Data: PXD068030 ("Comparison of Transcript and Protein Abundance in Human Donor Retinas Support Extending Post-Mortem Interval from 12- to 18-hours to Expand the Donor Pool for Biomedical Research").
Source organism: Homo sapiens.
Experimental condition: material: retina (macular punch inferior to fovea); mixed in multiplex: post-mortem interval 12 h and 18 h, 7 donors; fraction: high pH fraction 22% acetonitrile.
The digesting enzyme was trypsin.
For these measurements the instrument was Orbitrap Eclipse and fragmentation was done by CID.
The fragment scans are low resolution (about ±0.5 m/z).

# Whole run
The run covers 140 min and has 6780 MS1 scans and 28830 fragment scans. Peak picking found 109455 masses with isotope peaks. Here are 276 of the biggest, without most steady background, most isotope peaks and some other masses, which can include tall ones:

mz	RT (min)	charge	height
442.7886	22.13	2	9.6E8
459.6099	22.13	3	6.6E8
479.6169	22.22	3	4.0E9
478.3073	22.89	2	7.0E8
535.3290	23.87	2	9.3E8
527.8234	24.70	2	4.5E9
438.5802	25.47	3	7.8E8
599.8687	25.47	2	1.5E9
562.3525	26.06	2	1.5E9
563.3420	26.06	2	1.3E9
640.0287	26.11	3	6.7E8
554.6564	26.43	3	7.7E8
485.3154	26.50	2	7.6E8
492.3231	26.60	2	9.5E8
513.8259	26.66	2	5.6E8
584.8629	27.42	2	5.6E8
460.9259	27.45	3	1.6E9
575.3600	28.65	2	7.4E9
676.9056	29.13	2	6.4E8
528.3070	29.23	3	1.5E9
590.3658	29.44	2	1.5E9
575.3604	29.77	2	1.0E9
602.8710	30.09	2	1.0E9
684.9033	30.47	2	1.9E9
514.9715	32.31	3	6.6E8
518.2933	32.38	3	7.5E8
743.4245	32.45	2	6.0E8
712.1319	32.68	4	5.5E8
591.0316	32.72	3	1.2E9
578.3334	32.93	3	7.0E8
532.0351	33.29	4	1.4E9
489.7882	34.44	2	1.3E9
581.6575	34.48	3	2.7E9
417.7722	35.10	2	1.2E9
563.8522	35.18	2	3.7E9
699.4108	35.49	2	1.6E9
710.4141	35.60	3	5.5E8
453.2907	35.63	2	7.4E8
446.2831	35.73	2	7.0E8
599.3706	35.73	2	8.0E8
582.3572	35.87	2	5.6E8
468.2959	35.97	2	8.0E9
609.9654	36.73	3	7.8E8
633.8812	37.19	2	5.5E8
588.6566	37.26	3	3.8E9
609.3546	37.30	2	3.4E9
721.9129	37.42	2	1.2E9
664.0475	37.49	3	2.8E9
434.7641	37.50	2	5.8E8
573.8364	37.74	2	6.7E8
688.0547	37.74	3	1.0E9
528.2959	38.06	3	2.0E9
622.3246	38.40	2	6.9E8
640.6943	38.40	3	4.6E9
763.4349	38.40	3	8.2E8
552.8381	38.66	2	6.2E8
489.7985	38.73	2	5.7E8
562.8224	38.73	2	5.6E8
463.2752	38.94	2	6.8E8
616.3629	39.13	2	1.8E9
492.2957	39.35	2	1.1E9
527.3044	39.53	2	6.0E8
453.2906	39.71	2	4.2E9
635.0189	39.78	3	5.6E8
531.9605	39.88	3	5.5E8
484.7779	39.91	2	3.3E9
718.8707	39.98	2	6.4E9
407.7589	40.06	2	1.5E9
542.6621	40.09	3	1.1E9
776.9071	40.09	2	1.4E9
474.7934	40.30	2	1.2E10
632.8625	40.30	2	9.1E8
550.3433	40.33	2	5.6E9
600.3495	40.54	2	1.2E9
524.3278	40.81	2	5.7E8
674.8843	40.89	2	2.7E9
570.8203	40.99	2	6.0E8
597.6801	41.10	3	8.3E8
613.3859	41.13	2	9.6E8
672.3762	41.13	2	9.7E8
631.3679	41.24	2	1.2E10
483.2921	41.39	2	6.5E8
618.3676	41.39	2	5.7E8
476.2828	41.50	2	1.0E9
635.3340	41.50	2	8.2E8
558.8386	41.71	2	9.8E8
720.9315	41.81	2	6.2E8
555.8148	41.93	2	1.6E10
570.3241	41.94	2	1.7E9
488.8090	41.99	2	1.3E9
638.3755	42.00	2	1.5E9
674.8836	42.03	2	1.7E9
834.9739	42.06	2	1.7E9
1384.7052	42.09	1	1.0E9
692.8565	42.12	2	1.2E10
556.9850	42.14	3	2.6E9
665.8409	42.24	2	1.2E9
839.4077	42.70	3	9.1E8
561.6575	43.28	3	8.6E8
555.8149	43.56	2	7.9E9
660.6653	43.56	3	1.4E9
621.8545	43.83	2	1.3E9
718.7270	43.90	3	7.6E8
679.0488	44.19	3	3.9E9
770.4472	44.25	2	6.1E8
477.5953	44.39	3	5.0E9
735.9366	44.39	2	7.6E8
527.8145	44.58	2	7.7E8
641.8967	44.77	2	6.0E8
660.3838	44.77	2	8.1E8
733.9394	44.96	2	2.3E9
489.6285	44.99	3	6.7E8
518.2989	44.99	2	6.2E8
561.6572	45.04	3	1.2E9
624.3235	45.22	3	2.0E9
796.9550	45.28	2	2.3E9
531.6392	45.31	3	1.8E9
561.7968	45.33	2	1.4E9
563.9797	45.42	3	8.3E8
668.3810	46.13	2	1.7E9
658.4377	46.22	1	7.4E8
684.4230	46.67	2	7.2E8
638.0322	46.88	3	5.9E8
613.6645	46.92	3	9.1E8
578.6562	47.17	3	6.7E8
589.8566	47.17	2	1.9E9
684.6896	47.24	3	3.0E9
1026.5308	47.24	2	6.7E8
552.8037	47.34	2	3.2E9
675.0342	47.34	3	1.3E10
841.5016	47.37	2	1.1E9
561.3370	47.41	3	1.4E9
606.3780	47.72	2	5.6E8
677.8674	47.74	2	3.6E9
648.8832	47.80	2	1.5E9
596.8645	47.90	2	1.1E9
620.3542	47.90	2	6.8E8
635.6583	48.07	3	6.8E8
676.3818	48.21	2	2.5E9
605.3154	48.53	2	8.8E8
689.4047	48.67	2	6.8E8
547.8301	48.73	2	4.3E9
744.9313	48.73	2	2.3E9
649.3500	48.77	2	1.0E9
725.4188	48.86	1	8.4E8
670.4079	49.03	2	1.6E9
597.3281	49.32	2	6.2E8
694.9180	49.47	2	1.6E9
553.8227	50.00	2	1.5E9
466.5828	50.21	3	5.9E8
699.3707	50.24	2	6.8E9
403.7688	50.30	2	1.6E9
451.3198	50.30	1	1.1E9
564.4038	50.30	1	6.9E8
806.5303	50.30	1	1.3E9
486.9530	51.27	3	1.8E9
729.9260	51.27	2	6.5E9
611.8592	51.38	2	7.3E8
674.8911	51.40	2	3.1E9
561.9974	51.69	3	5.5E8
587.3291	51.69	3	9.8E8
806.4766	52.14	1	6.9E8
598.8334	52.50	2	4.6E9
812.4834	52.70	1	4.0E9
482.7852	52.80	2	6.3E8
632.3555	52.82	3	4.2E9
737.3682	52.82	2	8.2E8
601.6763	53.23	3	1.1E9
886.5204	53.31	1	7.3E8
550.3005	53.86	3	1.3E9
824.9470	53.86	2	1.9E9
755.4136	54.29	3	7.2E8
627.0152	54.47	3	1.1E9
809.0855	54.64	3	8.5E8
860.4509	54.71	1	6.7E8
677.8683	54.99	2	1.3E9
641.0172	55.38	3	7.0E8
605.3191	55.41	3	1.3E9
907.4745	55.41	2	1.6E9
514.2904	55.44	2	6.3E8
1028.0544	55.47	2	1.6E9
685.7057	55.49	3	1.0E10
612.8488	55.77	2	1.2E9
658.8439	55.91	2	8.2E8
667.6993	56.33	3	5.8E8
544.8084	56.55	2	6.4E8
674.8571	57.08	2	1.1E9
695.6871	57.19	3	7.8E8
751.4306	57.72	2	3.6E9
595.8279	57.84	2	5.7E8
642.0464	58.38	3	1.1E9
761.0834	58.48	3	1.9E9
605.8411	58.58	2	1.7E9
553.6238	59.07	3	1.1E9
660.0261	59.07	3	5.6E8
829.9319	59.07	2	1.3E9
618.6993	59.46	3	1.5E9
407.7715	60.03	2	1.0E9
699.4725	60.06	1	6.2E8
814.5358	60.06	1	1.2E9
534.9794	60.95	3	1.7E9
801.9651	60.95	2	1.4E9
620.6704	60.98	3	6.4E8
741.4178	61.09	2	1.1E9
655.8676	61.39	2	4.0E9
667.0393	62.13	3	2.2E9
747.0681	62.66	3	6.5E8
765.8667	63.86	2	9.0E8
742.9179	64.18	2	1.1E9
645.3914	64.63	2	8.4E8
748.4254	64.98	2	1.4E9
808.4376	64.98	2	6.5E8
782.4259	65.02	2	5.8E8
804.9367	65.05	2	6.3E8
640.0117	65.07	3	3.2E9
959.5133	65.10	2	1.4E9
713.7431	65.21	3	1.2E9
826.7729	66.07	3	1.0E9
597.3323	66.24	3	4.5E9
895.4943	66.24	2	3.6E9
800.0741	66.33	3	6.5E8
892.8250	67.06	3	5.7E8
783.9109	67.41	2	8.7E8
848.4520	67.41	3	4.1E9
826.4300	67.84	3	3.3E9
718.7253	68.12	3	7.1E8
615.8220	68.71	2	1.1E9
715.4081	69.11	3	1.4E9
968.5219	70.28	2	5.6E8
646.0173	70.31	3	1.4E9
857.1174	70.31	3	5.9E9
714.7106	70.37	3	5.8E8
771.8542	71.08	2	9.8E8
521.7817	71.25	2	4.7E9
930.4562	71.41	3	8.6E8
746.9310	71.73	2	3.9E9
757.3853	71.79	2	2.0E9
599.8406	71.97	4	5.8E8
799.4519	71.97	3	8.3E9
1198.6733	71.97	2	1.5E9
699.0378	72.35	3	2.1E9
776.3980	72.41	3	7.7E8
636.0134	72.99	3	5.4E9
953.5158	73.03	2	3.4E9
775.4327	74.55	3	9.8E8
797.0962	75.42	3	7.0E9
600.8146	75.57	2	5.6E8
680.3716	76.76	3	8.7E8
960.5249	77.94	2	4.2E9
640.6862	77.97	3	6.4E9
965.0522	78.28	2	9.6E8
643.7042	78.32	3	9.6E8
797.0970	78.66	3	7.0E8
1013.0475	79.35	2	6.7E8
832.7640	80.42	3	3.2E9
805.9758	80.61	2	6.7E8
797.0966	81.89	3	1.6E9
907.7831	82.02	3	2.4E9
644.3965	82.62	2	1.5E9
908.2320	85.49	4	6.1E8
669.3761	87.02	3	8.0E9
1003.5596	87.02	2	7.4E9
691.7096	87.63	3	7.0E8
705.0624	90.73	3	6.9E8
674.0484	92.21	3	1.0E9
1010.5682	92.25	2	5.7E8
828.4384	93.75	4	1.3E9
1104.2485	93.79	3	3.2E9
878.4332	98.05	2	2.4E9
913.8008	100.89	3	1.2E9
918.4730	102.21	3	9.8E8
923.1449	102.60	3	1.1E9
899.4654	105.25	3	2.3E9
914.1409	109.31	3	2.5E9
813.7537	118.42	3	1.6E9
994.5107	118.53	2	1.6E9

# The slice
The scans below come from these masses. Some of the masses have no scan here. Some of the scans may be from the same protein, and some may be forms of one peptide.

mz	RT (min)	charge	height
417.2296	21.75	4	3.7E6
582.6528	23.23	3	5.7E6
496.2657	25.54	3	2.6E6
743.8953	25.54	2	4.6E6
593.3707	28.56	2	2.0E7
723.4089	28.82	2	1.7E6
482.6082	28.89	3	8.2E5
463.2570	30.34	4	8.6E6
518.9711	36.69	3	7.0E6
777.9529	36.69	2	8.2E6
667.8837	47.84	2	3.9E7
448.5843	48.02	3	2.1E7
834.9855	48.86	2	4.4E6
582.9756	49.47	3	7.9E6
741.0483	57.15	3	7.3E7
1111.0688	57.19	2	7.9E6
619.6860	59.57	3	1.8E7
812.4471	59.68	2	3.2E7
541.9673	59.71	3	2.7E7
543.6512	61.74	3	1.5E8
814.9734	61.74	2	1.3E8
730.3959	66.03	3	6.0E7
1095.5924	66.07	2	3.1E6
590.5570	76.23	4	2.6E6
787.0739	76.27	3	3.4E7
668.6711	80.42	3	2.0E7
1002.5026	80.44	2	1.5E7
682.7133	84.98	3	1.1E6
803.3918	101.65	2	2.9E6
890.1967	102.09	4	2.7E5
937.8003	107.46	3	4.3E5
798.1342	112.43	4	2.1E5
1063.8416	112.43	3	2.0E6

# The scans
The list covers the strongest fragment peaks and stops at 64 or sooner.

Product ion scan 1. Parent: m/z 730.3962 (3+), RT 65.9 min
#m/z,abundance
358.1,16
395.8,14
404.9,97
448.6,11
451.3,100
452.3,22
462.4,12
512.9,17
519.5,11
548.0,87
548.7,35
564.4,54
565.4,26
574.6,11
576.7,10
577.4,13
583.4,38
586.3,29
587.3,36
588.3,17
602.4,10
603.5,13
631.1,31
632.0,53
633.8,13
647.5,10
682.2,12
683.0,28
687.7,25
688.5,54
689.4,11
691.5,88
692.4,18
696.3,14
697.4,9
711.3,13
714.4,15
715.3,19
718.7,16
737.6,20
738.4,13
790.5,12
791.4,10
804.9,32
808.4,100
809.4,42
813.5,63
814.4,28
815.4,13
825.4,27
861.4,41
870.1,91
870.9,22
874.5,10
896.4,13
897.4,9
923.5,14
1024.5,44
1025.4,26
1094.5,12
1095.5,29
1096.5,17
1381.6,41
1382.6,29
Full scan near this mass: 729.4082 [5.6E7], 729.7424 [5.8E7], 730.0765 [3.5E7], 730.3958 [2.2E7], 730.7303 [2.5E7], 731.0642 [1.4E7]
Annotation: [(451.3, "y1 +K[TMTpro]"), (564.4, "y2 +L"), (711.3, "y3 +F"), (808.4, "y4 +P"), (404.9, "y4²⁺"), (923.5, "y5 +D"), (462.4, "y5²⁺"), (519.5, "y6²⁺ +N"), (1094.5, "y7 +G"), (548.0, "y7²⁺"), (583.4, "y8²⁺ +A"), (647.5, "y9²⁺ +Q"), (683.0, "y10²⁺ +A"), (696.3, "b3 +[TMTpro]-EYV"), (825.4, "b4 +E"), (896.4, "b5 +A"), (1024.5, "b6 +Q"), (1095.5, "b7 +A"), (548.7, "b7²⁺"), (576.7, "b8²⁺ +G"), (633.8, "b9²⁺ +N"), (1381.6, "b10 +D"), (691.5, "b10²⁺"), (813.5, "b12²⁺ +PF"), (870.1, "b13²⁺ +L"), (790.5, "y4-H2O"), (738.4, "y11-H2O²⁺"), (452.3, "y1 M+1"), (565.4, "y2 M+1"), (809.4, "y4 M+1"), (897.4, "b5 M+1"), (1025.4, "b6 M+1"), (1096.5, "b7 M+1"), (1382.6, "b10 M+1")]
Top candidate: [TMTpro]-EYVEAQAGNDPFLK[TMTpro] (confidence 0.99)
From: Guanine nucleotide-binding protein G(I)/G(S)/G(O) subunit gamma-T2 (GNGT2, O14610)

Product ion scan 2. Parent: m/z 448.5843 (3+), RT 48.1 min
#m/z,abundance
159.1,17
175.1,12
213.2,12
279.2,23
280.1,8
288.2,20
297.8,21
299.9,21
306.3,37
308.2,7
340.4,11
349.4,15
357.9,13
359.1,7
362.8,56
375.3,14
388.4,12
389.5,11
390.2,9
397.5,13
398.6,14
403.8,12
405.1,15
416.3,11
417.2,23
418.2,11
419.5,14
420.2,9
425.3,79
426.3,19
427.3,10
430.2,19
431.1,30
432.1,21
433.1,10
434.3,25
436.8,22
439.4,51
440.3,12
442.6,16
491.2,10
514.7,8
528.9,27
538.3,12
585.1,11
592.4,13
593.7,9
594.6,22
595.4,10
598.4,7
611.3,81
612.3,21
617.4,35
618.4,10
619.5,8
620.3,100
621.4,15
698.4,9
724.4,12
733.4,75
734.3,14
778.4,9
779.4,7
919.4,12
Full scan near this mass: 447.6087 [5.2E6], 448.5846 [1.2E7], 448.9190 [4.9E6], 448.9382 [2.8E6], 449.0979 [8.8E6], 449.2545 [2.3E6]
Annotation: [(175.1, "y1 +R"), (288.2, "y2 +I"), (425.3, "y3 +H"), (213.2, "y3²⁺"), (611.3, "y4 +W"), (306.3, "y4²⁺"), (724.4, "y5 +L"), (362.8, "y5²⁺"), (434.3, "b1 +[TMTpro]-E"), (491.2, "b2 +G"), (620.3, "b3 +E"), (733.4, "b4 +L"), (919.4, "b5 +W"), (528.9, "b6²⁺ +H"), (592.4, "a3"), (159.1, "imm(W)"), (426.3, "y3 M+1"), (612.3, "y4 M+1"), (621.4, "b3 M+1"), (734.3, "b4 M+1")]
Top candidate: [TMTpro]-EGELWHIR (confidence 0.99)
From: Protein-cysteine N-palmitoyltransferase HHAT-like protein (HHATL, Q9HCP6)

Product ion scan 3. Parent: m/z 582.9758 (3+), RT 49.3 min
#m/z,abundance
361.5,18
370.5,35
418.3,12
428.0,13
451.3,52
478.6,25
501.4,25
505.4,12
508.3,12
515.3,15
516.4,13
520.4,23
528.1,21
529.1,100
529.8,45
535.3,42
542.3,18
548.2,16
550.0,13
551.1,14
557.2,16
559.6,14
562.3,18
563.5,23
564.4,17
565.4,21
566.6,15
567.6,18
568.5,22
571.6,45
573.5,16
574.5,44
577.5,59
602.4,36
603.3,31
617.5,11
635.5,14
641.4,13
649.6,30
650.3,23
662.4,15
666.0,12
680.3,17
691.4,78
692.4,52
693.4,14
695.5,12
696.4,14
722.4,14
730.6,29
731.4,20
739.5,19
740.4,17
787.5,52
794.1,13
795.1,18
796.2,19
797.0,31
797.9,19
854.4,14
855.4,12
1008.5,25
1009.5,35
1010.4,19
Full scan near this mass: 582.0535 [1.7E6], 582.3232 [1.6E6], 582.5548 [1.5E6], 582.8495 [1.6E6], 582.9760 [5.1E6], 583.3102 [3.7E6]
Annotation: [(515.3, "y4"), (602.4, "y5 +S"), (739.5, "y6 +H"), (370.5, "y6²⁺"), (854.4, "y7 +D"), (428.0, "y7²⁺"), (529.1, "y9²⁺ +MA"), (418.3, "b1 +[TMTpro]-L"), (505.4, "b2 +S"), (691.4, "b4 +AD"), (1008.5, "b7 +MAD"), (573.5, "b8²⁺ +H"), (730.6, "b11²⁺ +SNL")]
Top candidate: [TMTpro]-LSADMADHSNLIR (confidence 0.99)
From: BBSome complex member BBS2 (BBS2, Q9BXC9)

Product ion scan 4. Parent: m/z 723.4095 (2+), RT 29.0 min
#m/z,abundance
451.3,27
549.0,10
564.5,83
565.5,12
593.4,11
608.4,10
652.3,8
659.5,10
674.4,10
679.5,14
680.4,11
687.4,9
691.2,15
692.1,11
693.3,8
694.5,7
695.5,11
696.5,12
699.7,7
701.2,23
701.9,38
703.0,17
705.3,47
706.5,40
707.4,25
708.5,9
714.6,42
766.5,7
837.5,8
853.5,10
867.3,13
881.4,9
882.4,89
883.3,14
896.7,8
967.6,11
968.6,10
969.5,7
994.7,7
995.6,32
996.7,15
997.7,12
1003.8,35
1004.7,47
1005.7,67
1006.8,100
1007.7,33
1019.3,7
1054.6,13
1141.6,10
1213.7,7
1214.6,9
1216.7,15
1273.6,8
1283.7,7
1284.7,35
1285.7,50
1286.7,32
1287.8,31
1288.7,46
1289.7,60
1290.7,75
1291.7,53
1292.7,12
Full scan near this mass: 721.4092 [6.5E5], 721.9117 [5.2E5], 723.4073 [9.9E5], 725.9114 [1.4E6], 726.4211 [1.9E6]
Annotation: [(564.5, "y2 +LK[TMTpro]"), (679.5, "y3 +D"), (766.5, "y4 +S"), (853.5, "y5 +S"), (967.6, "y6 +N"), (1054.6, "y7 +S"), (593.4, "b3 +[TMTpro]-SSN"), (882.4, "b6 +SSD"), (995.6, "b7 +L"), (652.3, "a4"), (451.3, "y1 or a2"), (714.6, "precursor-H2O²⁺"), (883.3, "b6 M+1"), (996.7, "b7 M+1")]
Top candidate: [TMTpro]-SSNSSDLK[TMTpro] (confidence 0.99)
From: Zinc finger Y-chromosomal protein (ZFY, P08048) (or a close relative)

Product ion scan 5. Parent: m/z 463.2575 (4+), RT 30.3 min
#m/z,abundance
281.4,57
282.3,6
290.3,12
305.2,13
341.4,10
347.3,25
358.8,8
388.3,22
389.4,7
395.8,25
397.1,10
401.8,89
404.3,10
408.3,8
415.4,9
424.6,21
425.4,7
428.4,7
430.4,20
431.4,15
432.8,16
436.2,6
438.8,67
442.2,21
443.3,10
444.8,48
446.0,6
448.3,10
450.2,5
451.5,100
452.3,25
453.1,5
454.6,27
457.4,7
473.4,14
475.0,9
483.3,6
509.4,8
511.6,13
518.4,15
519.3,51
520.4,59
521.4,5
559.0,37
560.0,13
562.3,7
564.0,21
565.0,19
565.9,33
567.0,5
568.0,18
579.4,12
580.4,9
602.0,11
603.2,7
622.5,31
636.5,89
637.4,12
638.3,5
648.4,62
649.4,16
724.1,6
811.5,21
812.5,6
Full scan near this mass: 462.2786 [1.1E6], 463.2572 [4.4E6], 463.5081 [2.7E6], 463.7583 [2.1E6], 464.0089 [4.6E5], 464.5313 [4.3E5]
Annotation: [(451.5, "y1 +K[TMTpro]"), (579.4, "y2 +Q"), (290.3, "y2²⁺"), (358.8, "y3²⁺ +H"), (408.3, "y4²⁺ +V"), (520.4, "y6²⁺ +HS"), (602.0, "y7²⁺ +Y"), (401.8, "y7³⁺"), (444.8, "y8³⁺ +E"), (724.1, "y9²⁺ +D"), (404.3, "b1 +[TMTpro]-V"), (519.3, "b2 +D"), (648.4, "b3 +E"), (811.5, "b4 +Y"), (475.0, "b5²⁺ +H"), (518.4, "b6²⁺ +S"), (568.0, "b7²⁺ +V"), (636.5, "b8²⁺ +H"), (559.0, "b7-H2O²⁺"), (452.3, "y1 M+1"), (649.4, "b3 M+1"), (812.5, "b4 M+1")]
Top candidate: [TMTpro]-VDEYHSVHQK[TMTpro] (confidence 0.99)
From: BBSome complex member BBS2 (BBS2, Q9BXC9)

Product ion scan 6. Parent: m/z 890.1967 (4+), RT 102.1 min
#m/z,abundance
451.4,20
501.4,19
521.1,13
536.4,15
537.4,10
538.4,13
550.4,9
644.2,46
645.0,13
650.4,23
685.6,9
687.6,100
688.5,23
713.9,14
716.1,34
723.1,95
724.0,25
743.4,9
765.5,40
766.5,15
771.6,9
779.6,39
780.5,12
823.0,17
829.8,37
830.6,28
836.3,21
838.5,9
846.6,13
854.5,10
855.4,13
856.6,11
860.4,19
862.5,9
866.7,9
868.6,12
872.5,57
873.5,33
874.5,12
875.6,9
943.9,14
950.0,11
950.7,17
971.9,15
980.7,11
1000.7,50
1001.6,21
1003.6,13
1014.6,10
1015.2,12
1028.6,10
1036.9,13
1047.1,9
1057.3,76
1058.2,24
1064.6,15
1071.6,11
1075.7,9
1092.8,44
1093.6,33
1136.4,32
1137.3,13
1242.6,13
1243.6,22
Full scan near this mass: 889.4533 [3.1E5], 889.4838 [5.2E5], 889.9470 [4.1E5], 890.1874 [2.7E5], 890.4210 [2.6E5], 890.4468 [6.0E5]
Annotation: [(451.4, "y1 +K[TMTpro]"), (550.4, "y2 +V"), (644.2, "y8²⁺"), (687.6, "y9²⁺ +S"), (723.1, "y10²⁺ +A"), (836.3, "y12²⁺ +IL"), (950.0, "y14²⁺ +ID"), (1014.6, "y15²⁺ +E"), (521.1, "b2 +[TMTpro]-SE"), (650.4, "b3 +E"), (1000.7, "b14²⁺"), (1057.3, "b15²⁺ +L"), (1092.8, "b16²⁺ +A"), (1003.6, "b6-H2O"), (779.6, "b4 or y11²⁺"), (1136.4, "b17²⁺ or b7")]
Top candidate: [TMTpro]-SEEELEDYMVEIDILASC[Carbamidomethyl]DHPNIVK[TMTpro] selected as M+1 (confidence 0.75); [TMTpro]-SEEELEDYMVEIDILASC[Carbamidomethyl]DHPN[Deamidated]IVK[TMTpro] (confidence 0.10)
From: STE20-like serine/threonine-protein kinase (SLK, Q9H2G2)

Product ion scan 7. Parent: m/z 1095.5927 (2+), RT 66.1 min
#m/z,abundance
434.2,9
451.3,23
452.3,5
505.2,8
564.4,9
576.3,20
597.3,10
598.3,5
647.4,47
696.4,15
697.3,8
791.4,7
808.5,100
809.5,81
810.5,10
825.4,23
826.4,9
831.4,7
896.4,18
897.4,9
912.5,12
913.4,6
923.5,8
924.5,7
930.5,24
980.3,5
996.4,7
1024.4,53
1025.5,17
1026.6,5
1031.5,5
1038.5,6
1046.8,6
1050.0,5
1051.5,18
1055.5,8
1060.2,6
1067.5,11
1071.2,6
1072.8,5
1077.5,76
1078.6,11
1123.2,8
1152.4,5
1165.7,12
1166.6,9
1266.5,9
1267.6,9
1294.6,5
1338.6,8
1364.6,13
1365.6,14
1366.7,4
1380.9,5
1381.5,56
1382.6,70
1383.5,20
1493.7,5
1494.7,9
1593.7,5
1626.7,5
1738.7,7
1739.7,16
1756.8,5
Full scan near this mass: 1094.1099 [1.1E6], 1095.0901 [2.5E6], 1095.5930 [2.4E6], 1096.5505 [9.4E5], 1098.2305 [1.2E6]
Relative to scan 1, the neutral mass is about 1.00 Da heavier. The peaks in common include that scan's b3, b4, b5, b6, y1, y2, y4 and y5.
Annotation: [(451.3, "y1 +K[TMTpro]"), (564.4, "y2 +L"), (808.5, "y4 +PF"), (923.5, "y5 +D"), (1038.5, "y6 +N[Deamidated]"), (1166.6, "y8 +AG"), (1294.6, "y9 +Q"), (1365.6, "y10 +A"), (1494.7, "y11 +E"), (1593.7, "y12 +V"), (1756.8, "y13 +Y"), (434.2, "b1 +[TMTpro]-E"), (597.3, "b2 +Y"), (696.4, "b3 +V"), (825.4, "b4 +E"), (896.4, "b5 +A"), (1024.4, "b6 +Q"), (1152.4, "b8 +AG"), (1267.6, "b9 +N[Deamidated]"), (1382.6, "b10 +D"), (1626.7, "b12 +PF"), (1739.7, "b13 +L"), (791.4, "y4-NH3"), (1077.5, "b7-H2O"), (1364.6, "b10-H2O"), (996.4, "a6"), (452.3, "y1 M+1"), (598.3, "b2 M+1"), (697.3, "b3 M+1"), (826.4, "b4 M+1"), (897.4, "b5 M+1"), (1025.5, "b6 M+1"), (1078.6, "b7-H2O M+1"), (1366.7, "y10 M+1"), (1383.5, "b10 M+1")]
Top candidate: [TMTpro]-EYVEAQAGN[Deamidated]DPFLK[TMTpro] (confidence 0.80); [TMTpro]-EYVEAQAGNDPFLK[TMTpro] selected as M+1 (confidence 0.05)
From: Guanine nucleotide-binding protein G(I)/G(S)/G(O) subunit gamma-T2 (GNGT2, O14610)

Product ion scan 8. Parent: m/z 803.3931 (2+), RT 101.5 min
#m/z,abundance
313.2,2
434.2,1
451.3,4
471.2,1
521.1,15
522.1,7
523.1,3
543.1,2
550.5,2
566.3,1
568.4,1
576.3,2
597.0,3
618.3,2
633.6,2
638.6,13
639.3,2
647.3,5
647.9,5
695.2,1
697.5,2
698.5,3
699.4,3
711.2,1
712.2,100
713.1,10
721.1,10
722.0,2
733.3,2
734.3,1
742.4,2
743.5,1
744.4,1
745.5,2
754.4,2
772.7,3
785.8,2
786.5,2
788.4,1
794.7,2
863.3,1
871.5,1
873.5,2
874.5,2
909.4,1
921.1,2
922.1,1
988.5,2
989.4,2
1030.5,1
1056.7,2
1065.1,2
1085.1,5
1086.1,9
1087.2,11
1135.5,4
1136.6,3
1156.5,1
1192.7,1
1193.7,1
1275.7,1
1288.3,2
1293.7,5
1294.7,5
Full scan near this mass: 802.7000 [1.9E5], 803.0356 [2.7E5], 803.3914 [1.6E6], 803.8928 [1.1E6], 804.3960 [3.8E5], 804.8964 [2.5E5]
Annotation: [(313.2, "y2 +FF"), (576.3, "b3 +[TMTpro]-VGD"), (988.5, "b7"), (1135.5, "b8 +F"), (1293.7, "b10 +GT"), (989.4, "b7 M+1"), (1136.6, "b8 M+1"), (1294.7, "b10 M+1")]
Top candidate: [TMTpro]-VGDPAEDFGTFF (confidence 0.90)
From: Delta-1-pyrroline-5-carboxylate dehydrogenase, mitochondrial (ALDH4A1, P30038)

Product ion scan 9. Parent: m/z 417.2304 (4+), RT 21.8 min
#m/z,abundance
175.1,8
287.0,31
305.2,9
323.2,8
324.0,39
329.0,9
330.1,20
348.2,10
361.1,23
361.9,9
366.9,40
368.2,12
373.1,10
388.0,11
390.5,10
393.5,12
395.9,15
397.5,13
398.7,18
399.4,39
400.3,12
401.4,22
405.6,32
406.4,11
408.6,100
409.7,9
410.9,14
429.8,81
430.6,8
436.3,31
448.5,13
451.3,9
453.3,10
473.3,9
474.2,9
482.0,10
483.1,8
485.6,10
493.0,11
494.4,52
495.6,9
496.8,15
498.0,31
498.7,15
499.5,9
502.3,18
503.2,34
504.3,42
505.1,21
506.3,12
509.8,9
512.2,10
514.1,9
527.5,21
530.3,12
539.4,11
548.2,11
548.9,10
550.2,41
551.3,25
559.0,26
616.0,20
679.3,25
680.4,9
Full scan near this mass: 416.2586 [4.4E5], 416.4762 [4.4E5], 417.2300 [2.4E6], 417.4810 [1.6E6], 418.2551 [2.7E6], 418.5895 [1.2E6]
Annotation: [(175.1, "y1 +R"), (429.8, "y4²⁺ +HNK[TMTpro]"), (287.0, "y4³⁺"), (494.4, "y5²⁺ +E"), (559.0, "y6²⁺ +E"), (616.0, "y7²⁺ +N"), (436.3, "b1 +[TMTpro]-M"), (550.2, "b2 +N"), (679.3, "b3 +E"), (473.3, "b5²⁺ +EH"), (530.3, "b6²⁺ +N"), (498.0, "b7³⁺ +K[TMTpro]"), (680.4, "b3 M+1")]
Top candidate: [TMTpro]-MNEEHNK[TMTpro]R (confidence 0.98)
From: Liprin-alpha-2 (PPFIA2, O75334) (or a close relative)

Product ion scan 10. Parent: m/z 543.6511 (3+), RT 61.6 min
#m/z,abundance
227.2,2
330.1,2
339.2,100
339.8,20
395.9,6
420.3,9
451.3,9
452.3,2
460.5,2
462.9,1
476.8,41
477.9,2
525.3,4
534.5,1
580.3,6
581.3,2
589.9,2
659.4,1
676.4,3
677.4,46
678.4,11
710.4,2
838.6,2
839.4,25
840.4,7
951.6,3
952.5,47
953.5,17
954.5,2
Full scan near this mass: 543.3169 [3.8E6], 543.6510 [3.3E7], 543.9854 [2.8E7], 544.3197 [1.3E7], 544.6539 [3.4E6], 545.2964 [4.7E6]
Annotation: [(451.3, "y1 +K[TMTpro]"), (580.3, "y2 +E"), (677.4, "y3 +P"), (339.2, "y3²⁺"), (395.9, "y4²⁺ +L"), (710.4, "b3 +[TMTpro]-YLE"), (839.4, "b4 +E"), (420.3, "b4²⁺"), (952.5, "b5 +L"), (476.8, "b5²⁺"), (452.3, "y1 M+1"), (678.4, "y3 M+1"), (840.4, "b4 M+1"), (953.5, "b5 M+1")]
Top candidate: [TMTpro]-YLEELPEK[TMTpro] (confidence 0.99)
From: Glutathione S-transferase Mu 5 (GSTM5, P46439) (or a close relative)

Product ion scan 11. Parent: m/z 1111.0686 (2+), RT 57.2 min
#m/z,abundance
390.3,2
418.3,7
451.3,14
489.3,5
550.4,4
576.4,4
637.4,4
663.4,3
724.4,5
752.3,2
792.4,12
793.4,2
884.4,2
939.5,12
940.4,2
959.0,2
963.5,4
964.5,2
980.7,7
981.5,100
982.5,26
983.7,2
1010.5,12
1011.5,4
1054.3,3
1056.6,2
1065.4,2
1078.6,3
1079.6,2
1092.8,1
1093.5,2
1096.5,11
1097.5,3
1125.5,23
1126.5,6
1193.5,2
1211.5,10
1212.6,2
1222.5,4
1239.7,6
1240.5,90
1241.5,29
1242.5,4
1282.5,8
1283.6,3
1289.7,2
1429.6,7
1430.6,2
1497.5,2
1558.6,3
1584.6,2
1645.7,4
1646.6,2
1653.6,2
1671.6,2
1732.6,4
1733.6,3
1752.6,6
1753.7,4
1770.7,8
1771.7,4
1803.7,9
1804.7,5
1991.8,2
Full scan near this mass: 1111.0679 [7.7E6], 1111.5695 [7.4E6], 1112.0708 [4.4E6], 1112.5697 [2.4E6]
Annotation: [(451.3, "y1 +K[TMTpro]"), (550.4, "y2 +V"), (637.4, "y3 +S"), (724.4, "y4 +S"), (884.4, "y5 +C[Carbamidomethyl]"), (981.5, "y6 +P"), (1096.5, "y7 +D"), (1211.5, "y8 +D"), (1282.5, "y9 +A"), (1429.6, "y10 +F"), (1558.6, "y11 +E"), (1645.7, "y12 +S"), (1732.6, "y13 +S"), (1803.7, "y14 +A"), (418.3, "b1 +[TMTpro]-I"), (489.3, "b2 +A"), (576.4, "b3 +S"), (663.4, "b4 +S"), (792.4, "b5 +E"), (939.5, "b6 +F"), (1010.5, "b7 +A"), (1125.5, "b8 +D"), (1240.5, "b9 +D"), (1584.6, "b12 +PC[Carbamidomethyl]S"), (1671.6, "b13 +S"), (1770.7, "b14 +V"), (963.5, "y6-H2O"), (1078.6, "y7-H2O"), (1193.5, "y8-H2O"), (1222.5, "b9-H2O"), (1653.6, "b13-H2O"), (1752.6, "b14-H2O"), (390.3, "a1"), (793.4, "b5 M+1"), (940.4, "b6 M+1"), (982.5, "y6 M+1"), (1011.5, "b7 M+1"), (1079.6, "y7-H2O M+1"), (1126.5, "b8 M+1"), (1241.5, "b9 M+1"), (1283.6, "y9 M+1"), (1430.6, "y10 M+1"), (1646.6, "y12 M+1"), (1733.6, "y13 M+1"), (1753.7, "b14-H2O M+1"), (1771.7, "b14 M+1"), (1804.7, "y14 M+1")]
Top candidate: [TMTpro]-IASSEFADDPC[Carbamidomethyl]SSVK[TMTpro] (confidence 0.99)
From: Catenin alpha-2 (CTNNA2, P26232)

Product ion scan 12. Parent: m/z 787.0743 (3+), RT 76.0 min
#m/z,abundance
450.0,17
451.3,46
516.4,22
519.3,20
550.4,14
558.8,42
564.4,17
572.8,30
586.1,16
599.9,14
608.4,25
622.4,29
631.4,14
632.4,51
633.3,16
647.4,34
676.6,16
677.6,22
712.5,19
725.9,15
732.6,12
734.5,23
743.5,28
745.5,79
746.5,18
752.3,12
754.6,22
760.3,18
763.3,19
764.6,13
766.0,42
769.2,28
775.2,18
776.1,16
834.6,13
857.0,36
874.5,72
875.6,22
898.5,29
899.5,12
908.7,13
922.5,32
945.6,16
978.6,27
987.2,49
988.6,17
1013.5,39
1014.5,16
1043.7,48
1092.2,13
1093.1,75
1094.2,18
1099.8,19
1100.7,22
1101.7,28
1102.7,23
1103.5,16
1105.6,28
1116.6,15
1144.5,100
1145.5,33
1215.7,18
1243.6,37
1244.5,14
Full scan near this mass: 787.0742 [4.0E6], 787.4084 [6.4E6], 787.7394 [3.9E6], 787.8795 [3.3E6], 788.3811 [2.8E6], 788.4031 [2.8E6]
Annotation: [(516.4, "y4"), (647.4, "y5 +M"), (898.5, "y7 +NH"), (1013.5, "y8 +D"), (1144.5, "y9 +M"), (572.8, "y9²⁺"), (1243.6, "y10 +V"), (622.4, "y10²⁺"), (743.5, "y12²⁺ +NQ"), (519.3, "b2 +[TMTpro]-VD"), (632.4, "b3 +I"), (745.5, "b4 +L"), (874.5, "b5 +E"), (988.6, "b6 +N"), (1116.6, "b7 +Q"), (1215.7, "b8 +V"), (608.4, "b8²⁺"), (857.0, "b12²⁺"), (922.5, "b13²⁺ +M"), (987.2, "b14²⁺ +E"), (1043.7, "b15²⁺ +L"), (1093.1, "b16²⁺ +V"), (633.3, "b3 M+1"), (746.5, "b4 M+1"), (875.6, "b5 M+1"), (899.5, "y7 M+1"), (1014.5, "y8 M+1"), (1145.5, "y9 M+1"), (1244.5, "y10 M+1")]
Top candidate: [TMTpro]-VDILENQVMDNHMELVR (confidence 0.99)
From: Glutathione S-transferase Mu 5 (GSTM5, P46439)

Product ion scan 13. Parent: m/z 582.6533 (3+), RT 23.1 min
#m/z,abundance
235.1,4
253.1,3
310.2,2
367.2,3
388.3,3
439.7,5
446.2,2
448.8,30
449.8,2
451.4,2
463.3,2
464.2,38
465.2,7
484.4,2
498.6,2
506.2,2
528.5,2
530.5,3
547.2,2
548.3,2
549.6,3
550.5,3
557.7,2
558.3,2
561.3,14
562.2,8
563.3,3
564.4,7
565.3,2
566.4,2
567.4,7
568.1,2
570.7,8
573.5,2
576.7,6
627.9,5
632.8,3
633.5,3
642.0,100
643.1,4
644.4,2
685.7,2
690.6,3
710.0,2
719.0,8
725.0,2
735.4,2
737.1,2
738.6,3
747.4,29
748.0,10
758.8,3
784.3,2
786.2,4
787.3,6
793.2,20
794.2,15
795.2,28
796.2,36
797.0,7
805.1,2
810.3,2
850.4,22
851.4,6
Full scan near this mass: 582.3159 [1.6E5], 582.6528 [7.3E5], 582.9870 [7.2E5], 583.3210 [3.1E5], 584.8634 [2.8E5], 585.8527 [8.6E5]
Annotation: [(253.1, "y2 +PH"), (310.2, "y3 +G"), (367.2, "y4 +G"), (464.2, "y5 +P"), (448.8, "y6²⁺ +K[TMTpro]"), (850.4, "b6"), (642.0, "b7²⁺ +K[TMTpro]"), (719.0, "b9²⁺ +PG"), (747.4, "b10²⁺ +G"), (796.2, "b11²⁺ +P"), (465.2, "y5 M+1"), (851.4, "b6 M+1")]
Top candidate: [TMTpro]-ASGTNDK[TMTpro]PGGPH (confidence 0.99)
From: Delta-1-pyrroline-5-carboxylate dehydrogenase, mitochondrial (ALDH4A1, P30038)

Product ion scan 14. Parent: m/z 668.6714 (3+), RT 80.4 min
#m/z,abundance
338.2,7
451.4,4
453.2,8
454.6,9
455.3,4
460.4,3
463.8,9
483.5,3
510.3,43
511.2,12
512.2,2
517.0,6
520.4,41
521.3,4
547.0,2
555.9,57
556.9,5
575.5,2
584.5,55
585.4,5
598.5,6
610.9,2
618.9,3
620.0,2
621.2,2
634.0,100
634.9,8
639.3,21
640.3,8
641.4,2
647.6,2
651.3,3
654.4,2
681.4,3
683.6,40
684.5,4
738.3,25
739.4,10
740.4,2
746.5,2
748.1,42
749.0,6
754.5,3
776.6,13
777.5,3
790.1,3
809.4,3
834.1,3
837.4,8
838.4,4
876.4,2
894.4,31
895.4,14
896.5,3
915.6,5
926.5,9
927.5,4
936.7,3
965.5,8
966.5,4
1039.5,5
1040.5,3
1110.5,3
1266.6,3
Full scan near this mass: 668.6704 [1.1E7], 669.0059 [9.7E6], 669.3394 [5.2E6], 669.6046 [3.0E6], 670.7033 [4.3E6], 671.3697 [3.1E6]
Annotation: [(338.2, "y2 +YR"), (453.2, "y3 +D"), (510.3, "y4 +G"), (639.3, "y5 +E"), (738.3, "y6 +V"), (894.4, "y8 +GV"), (965.5, "y9 +A"), (483.5, "y9²⁺"), (618.9, "y12²⁺ +SAI"), (681.4, "b3 +[TMTpro]-DNF"), (926.5, "b6 +SSA"), (463.8, "b6²⁺"), (1039.5, "b7 +I"), (520.4, "b7²⁺"), (1110.5, "b8 +A"), (555.9, "b8²⁺"), (584.5, "b9²⁺ +G"), (1266.6, "b10 +V"), (634.0, "b10²⁺"), (683.6, "b11²⁺ +V"), (748.1, "b12²⁺ +E"), (776.6, "b13²⁺ +G"), (834.1, "b14²⁺ +D"), (915.6, "b15²⁺ +Y"), (876.4, "y8-H2O"), (511.2, "y4 M+1"), (640.3, "y5 M+1"), (739.4, "y6 M+1"), (895.4, "y8 M+1"), (927.5, "b6 M+1"), (966.5, "y9 M+1"), (1040.5, "b7 M+1")]
Top candidate: [TMTpro]-DNFSSAIAGVVEGDYR (confidence 0.99)
From: BBSome complex member BBS2 (BBS2, Q9BXC9)

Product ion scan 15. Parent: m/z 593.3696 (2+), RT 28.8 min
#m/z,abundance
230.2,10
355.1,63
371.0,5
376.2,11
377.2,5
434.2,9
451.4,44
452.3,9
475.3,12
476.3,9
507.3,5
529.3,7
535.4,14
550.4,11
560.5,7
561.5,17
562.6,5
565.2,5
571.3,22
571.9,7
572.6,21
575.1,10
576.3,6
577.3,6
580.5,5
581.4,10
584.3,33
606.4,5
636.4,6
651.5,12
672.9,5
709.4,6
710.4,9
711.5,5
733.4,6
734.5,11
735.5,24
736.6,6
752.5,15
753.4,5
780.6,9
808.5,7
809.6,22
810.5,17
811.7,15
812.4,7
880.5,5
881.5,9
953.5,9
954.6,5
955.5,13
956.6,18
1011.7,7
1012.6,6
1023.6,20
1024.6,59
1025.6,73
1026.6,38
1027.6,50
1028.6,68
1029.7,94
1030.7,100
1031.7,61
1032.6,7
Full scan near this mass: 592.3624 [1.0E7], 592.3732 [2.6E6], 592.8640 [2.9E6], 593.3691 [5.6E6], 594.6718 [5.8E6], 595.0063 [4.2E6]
Annotation: no ion series assigned
Top candidate: not identified

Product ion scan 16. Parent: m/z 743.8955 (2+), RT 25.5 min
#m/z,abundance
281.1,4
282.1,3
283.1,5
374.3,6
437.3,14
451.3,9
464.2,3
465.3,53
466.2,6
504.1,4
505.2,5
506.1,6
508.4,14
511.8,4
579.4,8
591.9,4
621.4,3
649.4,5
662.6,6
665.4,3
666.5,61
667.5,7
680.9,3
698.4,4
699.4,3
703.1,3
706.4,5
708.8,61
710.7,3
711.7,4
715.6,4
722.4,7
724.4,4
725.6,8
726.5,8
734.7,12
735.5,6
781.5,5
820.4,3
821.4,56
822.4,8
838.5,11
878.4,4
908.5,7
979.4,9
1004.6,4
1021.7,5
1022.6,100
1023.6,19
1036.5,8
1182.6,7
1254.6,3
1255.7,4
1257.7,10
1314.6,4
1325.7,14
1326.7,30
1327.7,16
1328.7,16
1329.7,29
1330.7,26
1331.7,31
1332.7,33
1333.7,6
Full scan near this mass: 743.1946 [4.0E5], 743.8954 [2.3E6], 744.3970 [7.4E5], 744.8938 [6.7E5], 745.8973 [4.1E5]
Annotation: [(451.3, "y1 +K[TMTpro]"), (508.4, "y2 +G"), (579.4, "y3 +A"), (666.5, "y4 +S"), (781.5, "y5 +D"), (838.5, "y6 +G"), (1022.6, "y8 +PS"), (511.8, "y8²⁺"), (465.3, "b1 +[TMTpro]-C[Carbamidomethyl]"), (706.4, "b4 +PSG"), (821.4, "b5 +D"), (979.4, "b7 +SA"), (1036.5, "b8 +G"), (1004.6, "y8-H2O"), (437.3, "a1"), (621.4, "a3"), (734.7, "precursor-H2O²⁺"), (466.2, "b1 M+1"), (667.5, "y4 M+1"), (822.4, "b5 M+1"), (1023.6, "y8 M+1")]
Top candidate: [TMTpro]-C[Carbamidomethyl]PSGDSAGK[TMTpro] (confidence 0.99)
From: Sphingosine 1-phosphate receptor 1 (S1PR1, P21453)

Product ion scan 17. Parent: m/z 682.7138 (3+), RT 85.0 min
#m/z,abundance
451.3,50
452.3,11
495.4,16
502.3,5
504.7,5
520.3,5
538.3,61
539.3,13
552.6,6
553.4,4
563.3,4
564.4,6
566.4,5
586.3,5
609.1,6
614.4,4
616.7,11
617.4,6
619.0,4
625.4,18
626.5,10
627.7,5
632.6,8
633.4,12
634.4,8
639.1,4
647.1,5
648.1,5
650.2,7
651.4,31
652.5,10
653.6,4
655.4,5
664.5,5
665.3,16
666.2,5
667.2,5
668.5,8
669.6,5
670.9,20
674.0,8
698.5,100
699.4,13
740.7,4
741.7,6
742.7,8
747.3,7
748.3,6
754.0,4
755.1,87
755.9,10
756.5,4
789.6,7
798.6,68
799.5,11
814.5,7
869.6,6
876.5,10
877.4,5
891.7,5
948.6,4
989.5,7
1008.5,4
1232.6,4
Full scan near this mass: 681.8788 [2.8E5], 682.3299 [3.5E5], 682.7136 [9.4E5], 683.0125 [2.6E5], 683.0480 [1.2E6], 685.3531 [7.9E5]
Annotation: [(451.3, "y1 +K[TMTpro]"), (538.3, "y2 +S"), (651.4, "y3 +L"), (814.5, "y4 +Y"), (876.5, "b5"), (989.5, "b6 +I"), (495.4, "b6²⁺"), (1232.6, "b8 +DQ"), (616.7, "b8²⁺"), (698.5, "b9²⁺ +Y"), (755.1, "b10²⁺ +L"), (798.6, "b11²⁺ +S"), (633.4, "y3-H2O"), (614.4, "b3-H2O"), (452.3, "y1 M+1"), (539.3, "y2 M+1"), (652.5, "y3 M+1"), (877.4, "b5 M+1")]
Top candidate: [TMTpro]-VVEDEIDQYLSK[TMTpro] (confidence 0.99)
From: Nuclear protein localization protein 4 homolog (NPLOC4, Q8TAT6)

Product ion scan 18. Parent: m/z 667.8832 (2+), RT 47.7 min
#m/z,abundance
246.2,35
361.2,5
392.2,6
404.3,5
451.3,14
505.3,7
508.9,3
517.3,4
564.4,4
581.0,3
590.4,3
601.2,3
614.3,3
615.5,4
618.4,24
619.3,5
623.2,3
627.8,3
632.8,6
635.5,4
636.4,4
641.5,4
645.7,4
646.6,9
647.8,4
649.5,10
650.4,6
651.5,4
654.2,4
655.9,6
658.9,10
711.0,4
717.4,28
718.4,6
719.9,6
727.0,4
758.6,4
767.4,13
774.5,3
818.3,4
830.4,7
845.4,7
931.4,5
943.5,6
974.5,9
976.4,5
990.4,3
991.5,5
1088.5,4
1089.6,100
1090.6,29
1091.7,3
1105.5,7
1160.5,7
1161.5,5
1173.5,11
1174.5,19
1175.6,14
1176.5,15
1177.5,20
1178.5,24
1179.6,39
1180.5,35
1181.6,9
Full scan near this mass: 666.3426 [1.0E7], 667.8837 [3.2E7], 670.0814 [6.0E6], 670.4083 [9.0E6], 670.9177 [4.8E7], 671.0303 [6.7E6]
Annotation: [(246.2, "y2 +AR"), (361.2, "y3 +D"), (830.4, "y8"), (943.5, "y9 +L"), (392.2, "b1 +[TMTpro]-S"), (505.3, "b2 +L"), (618.4, "b3 +L"), (717.4, "b4 +V"), (774.5, "b5 +G"), (845.4, "b6 +A"), (974.5, "b7 +E"), (1089.6, "b8 +D"), (1160.5, "b9 +A"), (601.2, "y6-NH3"), (590.4, "a3"), (658.9, "precursor-H2O²⁺"), (619.3, "b3 M+1"), (718.4, "b4 M+1"), (1090.6, "b8 M+1"), (1161.5, "b9 M+1")]
Top candidate: [TMTpro]-SLLVGAEDAR (confidence 0.99)
From: BBSome complex member BBS2 (BBS2, Q9BXC9)

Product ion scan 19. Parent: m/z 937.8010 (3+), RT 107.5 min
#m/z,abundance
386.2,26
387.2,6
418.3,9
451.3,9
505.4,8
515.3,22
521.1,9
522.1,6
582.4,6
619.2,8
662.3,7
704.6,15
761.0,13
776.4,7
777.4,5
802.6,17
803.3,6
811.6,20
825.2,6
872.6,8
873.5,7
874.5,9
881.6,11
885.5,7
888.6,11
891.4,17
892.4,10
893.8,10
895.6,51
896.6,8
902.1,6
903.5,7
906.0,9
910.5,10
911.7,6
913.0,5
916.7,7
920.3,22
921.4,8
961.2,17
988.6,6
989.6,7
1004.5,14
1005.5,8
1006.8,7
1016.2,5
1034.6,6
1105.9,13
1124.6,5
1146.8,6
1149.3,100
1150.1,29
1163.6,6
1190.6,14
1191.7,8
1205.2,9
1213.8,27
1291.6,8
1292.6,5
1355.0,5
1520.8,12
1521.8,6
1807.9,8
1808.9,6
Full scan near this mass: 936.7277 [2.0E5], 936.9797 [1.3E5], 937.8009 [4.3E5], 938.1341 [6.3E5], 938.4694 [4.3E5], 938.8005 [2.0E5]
Annotation: [(386.2, "y3 +PNR"), (515.3, "y4 +E"), (662.3, "y5 +F"), (776.4, "y6 +N"), (891.4, "y7 +D"), (1004.5, "y8 +L"), (1190.6, "y9 +W"), (1291.6, "y10 +T"), (1105.9, "y18²⁺"), (418.3, "b1 +[TMTpro]-I"), (505.4, "b2 +S"), (1034.6, "b7"), (1163.6, "b8 +E"), (704.6, "b10²⁺ +DE"), (1520.8, "b11 +I"), (761.0, "b11²⁺"), (811.6, "b12²⁺ +T"), (1807.9, "b13 +W"), (961.2, "b14²⁺ +L"), (1149.3, "b17²⁺ +DNF"), (1213.8, "b18²⁺ +E"), (874.5, "y7-NH3"), (903.5, "b6-H2O"), (802.6, "b12-H2O²⁺"), (895.6, "b13-H2O²⁺"), (387.2, "y3 M+1"), (892.4, "y7 M+1"), (1005.5, "y8 M+1"), (1191.7, "y9 M+1"), (1292.6, "y10 M+1"), (1521.8, "b11 M+1"), (1808.9, "b13 M+1")]
Top candidate: [TMTpro]-ISPATM[Oxidation]LEDEITWLDNFEPNR (confidence 0.99)
From: Ubiquitin carboxyl-terminal hydrolase 24 (USP24, Q9UPU5)

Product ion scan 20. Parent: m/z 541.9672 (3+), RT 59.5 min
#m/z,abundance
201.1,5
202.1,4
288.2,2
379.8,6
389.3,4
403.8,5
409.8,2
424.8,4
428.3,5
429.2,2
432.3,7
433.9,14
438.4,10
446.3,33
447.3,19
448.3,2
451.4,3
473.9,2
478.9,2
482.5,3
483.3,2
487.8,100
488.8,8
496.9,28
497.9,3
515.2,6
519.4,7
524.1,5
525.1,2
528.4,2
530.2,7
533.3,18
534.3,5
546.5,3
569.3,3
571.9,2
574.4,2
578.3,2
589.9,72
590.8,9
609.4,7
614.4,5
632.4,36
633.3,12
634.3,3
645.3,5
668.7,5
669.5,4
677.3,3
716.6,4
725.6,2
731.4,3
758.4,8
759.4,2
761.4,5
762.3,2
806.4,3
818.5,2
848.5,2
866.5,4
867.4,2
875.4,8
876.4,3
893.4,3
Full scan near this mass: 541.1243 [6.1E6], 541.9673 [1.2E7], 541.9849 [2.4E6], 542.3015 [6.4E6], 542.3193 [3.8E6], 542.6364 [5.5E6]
Annotation: [(389.3, "y3 +TLR"), (446.3, "y4 +G"), (533.3, "y5 +S"), (632.4, "y6 +V"), (731.4, "y7 +V"), (818.5, "y8 +S"), (578.3, "b3 +[TMTpro]-SAD"), (677.3, "b4 +V"), (806.4, "b5 +E"), (893.4, "b6 +S"), (496.9, "b7²⁺ +V"), (589.9, "b9²⁺ +VS"), (428.3, "y4-H2O"), (875.4, "b6-H2O"), (438.4, "b6-H2O²⁺"), (487.8, "b7-H2O²⁺"), (534.3, "y5 M+1"), (633.3, "y6 M+1"), (876.4, "b6-H2O M+1")]
Top candidate: [TMTpro]-SADVESVVSGTLR (confidence 0.99)
From: Delta-1-pyrroline-5-carboxylate dehydrogenase, mitochondrial (ALDH4A1, P30038)

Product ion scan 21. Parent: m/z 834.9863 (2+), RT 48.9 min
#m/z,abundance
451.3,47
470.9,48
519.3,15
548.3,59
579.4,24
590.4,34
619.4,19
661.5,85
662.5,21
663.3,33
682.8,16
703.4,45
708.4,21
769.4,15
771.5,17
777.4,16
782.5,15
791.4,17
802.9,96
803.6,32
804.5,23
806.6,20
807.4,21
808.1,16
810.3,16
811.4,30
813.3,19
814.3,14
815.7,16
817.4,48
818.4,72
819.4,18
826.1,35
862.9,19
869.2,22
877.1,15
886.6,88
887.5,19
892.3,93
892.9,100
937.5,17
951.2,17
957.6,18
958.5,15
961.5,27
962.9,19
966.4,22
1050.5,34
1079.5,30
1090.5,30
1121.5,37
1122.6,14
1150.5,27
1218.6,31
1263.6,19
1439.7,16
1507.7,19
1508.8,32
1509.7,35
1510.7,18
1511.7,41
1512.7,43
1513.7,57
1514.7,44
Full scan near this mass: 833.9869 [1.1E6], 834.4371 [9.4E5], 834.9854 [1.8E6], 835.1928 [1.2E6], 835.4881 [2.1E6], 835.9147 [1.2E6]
Annotation: [(451.3, "y1 +K[TMTpro]"), (579.4, "y2 +Q"), (708.4, "y3 +E"), (966.4, "y5 +EE"), (1079.5, "y6 +L"), (1150.5, "y7 +A"), (1263.6, "y8 +L"), (519.3, "b2 +[TMTpro]-TL"), (590.4, "b3 +A"), (703.4, "b4 +L"), (961.5, "b6 +EE"), (1090.5, "b7 +E"), (1218.6, "b8 +Q"), (826.1, "precursor-H2O²⁺")]
Top candidate: [TMTpro]-TLALEEEQK[TMTpro] (confidence 0.99)
From: Protein-cysteine N-palmitoyltransferase HHAT-like protein (HHATL, Q9HCP6)

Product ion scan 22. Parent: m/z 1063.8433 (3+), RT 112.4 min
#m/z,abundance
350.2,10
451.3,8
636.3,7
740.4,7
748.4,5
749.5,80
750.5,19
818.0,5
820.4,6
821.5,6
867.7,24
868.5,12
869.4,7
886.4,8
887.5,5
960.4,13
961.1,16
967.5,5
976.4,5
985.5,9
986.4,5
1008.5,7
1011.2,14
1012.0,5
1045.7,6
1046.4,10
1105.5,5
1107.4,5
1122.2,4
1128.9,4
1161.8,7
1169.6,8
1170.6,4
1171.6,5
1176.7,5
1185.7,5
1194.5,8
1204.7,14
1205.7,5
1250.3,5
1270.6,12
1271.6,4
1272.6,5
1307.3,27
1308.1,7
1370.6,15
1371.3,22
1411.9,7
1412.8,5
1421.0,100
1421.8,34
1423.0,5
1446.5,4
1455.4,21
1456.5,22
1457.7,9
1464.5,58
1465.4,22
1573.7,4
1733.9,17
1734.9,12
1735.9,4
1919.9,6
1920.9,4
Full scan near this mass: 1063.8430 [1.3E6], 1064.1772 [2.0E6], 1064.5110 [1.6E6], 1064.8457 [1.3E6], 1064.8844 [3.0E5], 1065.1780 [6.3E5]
Annotation: [(350.2, "y3 +SPF"), (740.4, "y6 +YQV"), (967.5, "y8 +VQ"), (1169.6, "y10 +SD"), (1270.6, "y11 +T"), (636.3, "b3 +[TMTpro]-MEA"), (749.5, "b4 +I"), (1105.5, "b7 +PC[Carbamidomethyl]V"), (1204.7, "b8 +V"), (818.0, "b12²⁺"), (1733.9, "b13 +V"), (867.7, "b13²⁺"), (1919.9, "b14 +W"), (960.4, "b14²⁺"), (1011.2, "b15²⁺ +T"), (1161.8, "b18²⁺ +SDV"), (1307.3, "b20²⁺ +QY"), (1371.3, "b21²⁺ +Q"), (1421.0, "b22²⁺ +V"), (1464.5, "b23²⁺ +S"), (1045.7, "b16-H2O²⁺"), (1411.9, "b22-H2O²⁺"), (1455.4, "b23-H2O²⁺"), (1176.7, "a8"), (750.5, "b4 M+1"), (1170.6, "y10 M+1"), (1205.7, "b8 M+1"), (1271.6, "y11 M+1"), (1734.9, "b13 M+1"), (1920.9, "b14 M+1")]
Top candidate: [TMTpro]-MEAIPC[Carbamidomethyl]VVGDEEVWTSDVQYQVSPF (confidence 0.90)
From: Delta-1-pyrroline-5-carboxylate dehydrogenase, mitochondrial (ALDH4A1, P30038)

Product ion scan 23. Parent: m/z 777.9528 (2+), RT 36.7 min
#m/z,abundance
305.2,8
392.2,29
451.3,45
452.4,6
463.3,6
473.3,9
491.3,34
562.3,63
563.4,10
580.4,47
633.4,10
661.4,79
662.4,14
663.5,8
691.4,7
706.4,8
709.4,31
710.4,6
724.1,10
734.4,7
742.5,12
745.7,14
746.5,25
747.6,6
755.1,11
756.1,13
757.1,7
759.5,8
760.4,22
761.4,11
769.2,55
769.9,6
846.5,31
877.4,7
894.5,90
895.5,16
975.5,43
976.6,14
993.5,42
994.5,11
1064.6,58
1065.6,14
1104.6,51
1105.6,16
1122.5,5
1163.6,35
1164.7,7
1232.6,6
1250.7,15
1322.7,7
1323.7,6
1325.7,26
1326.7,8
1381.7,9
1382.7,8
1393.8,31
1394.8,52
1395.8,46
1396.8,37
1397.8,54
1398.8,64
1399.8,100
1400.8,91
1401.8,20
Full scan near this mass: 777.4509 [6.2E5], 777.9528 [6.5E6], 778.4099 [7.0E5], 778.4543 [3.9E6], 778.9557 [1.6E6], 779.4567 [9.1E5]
Annotation: [(451.3, "y1 +K[TMTpro]"), (580.4, "y2 +E"), (709.4, "y3 +E"), (894.5, "y5 +NA"), (993.5, "y6 +V"), (1064.6, "y7 +A"), (1163.6, "y8 +V"), (392.2, "b1 +[TMTpro]-S"), (491.3, "b2 +V"), (562.3, "b3 +A"), (661.4, "b4 +V"), (846.5, "b6 +NA"), (975.5, "b7 +E"), (1104.6, "b8 +E"), (691.4, "y3-H2O"), (877.4, "y5-NH3"), (473.3, "b2-H2O"), (463.3, "a2"), (633.4, "a4"), (769.2, "precursor-H2O²⁺"), (452.4, "y1 M+1"), (563.4, "b3 M+1"), (662.4, "b4 M+1"), (710.4, "y3 M+1"), (895.5, "y5 M+1"), (994.5, "y6 M+1"), (1065.6, "y7 M+1"), (1105.6, "b8 M+1"), (1164.7, "y8 M+1")]
Top candidate: [TMTpro]-SVAVNAEEK[TMTpro] (confidence 0.99)
From: SH3-containing GRB2-like protein 3-interacting protein 1 (SGIP1, Q9BQI5)

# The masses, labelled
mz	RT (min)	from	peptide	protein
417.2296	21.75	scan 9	[TMTpro]-MNEEHNK[TMTpro]R	PPFIA2 (or a close relative)
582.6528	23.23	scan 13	[TMTpro]-ASGTNDK[TMTpro]PGGPH	ALDH4A1
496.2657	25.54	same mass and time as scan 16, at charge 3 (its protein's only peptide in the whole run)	[TMTpro]-C[Carbamidomethyl]PSGDSAGK[TMTpro]	S1PR1 (rests on one peptide)
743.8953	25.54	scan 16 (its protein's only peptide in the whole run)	[TMTpro]-C[Carbamidomethyl]PSGDSAGK[TMTpro]	S1PR1 (rests on one peptide)
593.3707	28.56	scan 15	unknown	-
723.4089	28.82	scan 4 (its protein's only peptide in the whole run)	[TMTpro]-SSNSSDLK[TMTpro]	ZFY (or a close relative) (rests on one peptide)
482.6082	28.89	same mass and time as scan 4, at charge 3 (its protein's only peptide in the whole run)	[TMTpro]-SSNSSDLK[TMTpro]	ZFY (or a close relative) (rests on one peptide)
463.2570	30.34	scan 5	[TMTpro]-VDEYHSVHQK[TMTpro]	BBS2
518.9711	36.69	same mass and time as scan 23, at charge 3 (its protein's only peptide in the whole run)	[TMTpro]-SVAVNAEEK[TMTpro]	SGIP1 (rests on one peptide)
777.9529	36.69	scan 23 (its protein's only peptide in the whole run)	[TMTpro]-SVAVNAEEK[TMTpro]	SGIP1 (rests on one peptide)
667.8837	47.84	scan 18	[TMTpro]-SLLVGAEDAR	BBS2
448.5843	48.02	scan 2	[TMTpro]-EGELWHIR	HHATL
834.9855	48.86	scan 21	[TMTpro]-TLALEEEQK[TMTpro]	HHATL
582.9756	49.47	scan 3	[TMTpro]-LSADMADHSNLIR	BBS2
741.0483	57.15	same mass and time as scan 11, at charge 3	[TMTpro]-IASSEFADDPC[Carbamidomethyl]SSVK[TMTpro]	CTNNA2
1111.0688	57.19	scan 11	[TMTpro]-IASSEFADDPC[Carbamidomethyl]SSVK[TMTpro]	CTNNA2
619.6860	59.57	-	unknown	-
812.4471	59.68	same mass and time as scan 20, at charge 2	[TMTpro]-SADVESVVSGTLR	ALDH4A1
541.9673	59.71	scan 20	[TMTpro]-SADVESVVSGTLR	ALDH4A1
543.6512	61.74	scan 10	[TMTpro]-YLEELPEK[TMTpro]	GSTM5 (or a close relative)
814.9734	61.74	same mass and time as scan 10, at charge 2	[TMTpro]-YLEELPEK[TMTpro]	GSTM5 (or a close relative)
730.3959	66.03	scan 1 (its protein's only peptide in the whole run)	[TMTpro]-EYVEAQAGNDPFLK[TMTpro]	GNGT2 (rests on one peptide)
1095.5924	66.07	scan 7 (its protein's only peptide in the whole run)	[TMTpro]-EYVEAQAGN[Deamidated]DPFLK[TMTpro] (uncertain)	GNGT2 (rests on one peptide)
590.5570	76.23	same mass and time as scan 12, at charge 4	[TMTpro]-VDILENQVMDNHMELVR	GSTM5
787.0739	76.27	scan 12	[TMTpro]-VDILENQVMDNHMELVR	GSTM5
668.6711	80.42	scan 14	[TMTpro]-DNFSSAIAGVVEGDYR	BBS2
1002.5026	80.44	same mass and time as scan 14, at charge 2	[TMTpro]-DNFSSAIAGVVEGDYR	BBS2
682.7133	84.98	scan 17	[TMTpro]-VVEDEIDQYLSK[TMTpro]	NPLOC4
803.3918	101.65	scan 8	[TMTpro]-VGDPAEDFGTFF	ALDH4A1
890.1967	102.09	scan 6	[TMTpro]-SEEELEDYMVEIDILASC[Carbamidomethyl]DHPNIVK[TMTpro] selected as M+1 (uncertain)	SLK
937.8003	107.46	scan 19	[TMTpro]-ISPATM[Oxidation]LEDEITWLDNFEPNR	USP24
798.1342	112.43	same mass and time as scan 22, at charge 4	[TMTpro]-MEAIPC[Carbamidomethyl]VVGDEEVWTSDVQYQVSPF	ALDH4A1
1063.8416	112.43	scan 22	[TMTpro]-MEAIPC[Carbamidomethyl]VVGDEEVWTSDVQYQVSPF	ALDH4A1

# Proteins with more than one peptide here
- Scans 2 and 21: 2 peptides of Protein-cysteine N-palmitoyltransferase HHAT-like protein (HHATL, Q9HCP6). These scans cover residues 241-248 and 489-497 of its 504 residues.
- Scans 3, 5, 14 and 18: 4 peptides of BBSome complex member BBS2 (BBS2, Q9BXC9). These scans cover residues 283-298 and 600-632 of its 721 residues.
- Scans 8, 13, 20 and 22: 4 peptides of Delta-1-pyrroline-5-carboxylate dehydrogenase, mitochondrial (ALDH4A1, P30038). These scans cover residues 61-85, 326-338, 377-388 and 525-536 of its 563 residues.
- Scans 10 and 12: 2 peptides of Glutathione S-transferase Mu 5 (GSTM5, P46439). These scans cover residues 97-113 and 127-134 of its 218 residues. 1 of the peptides could also come from a close relative.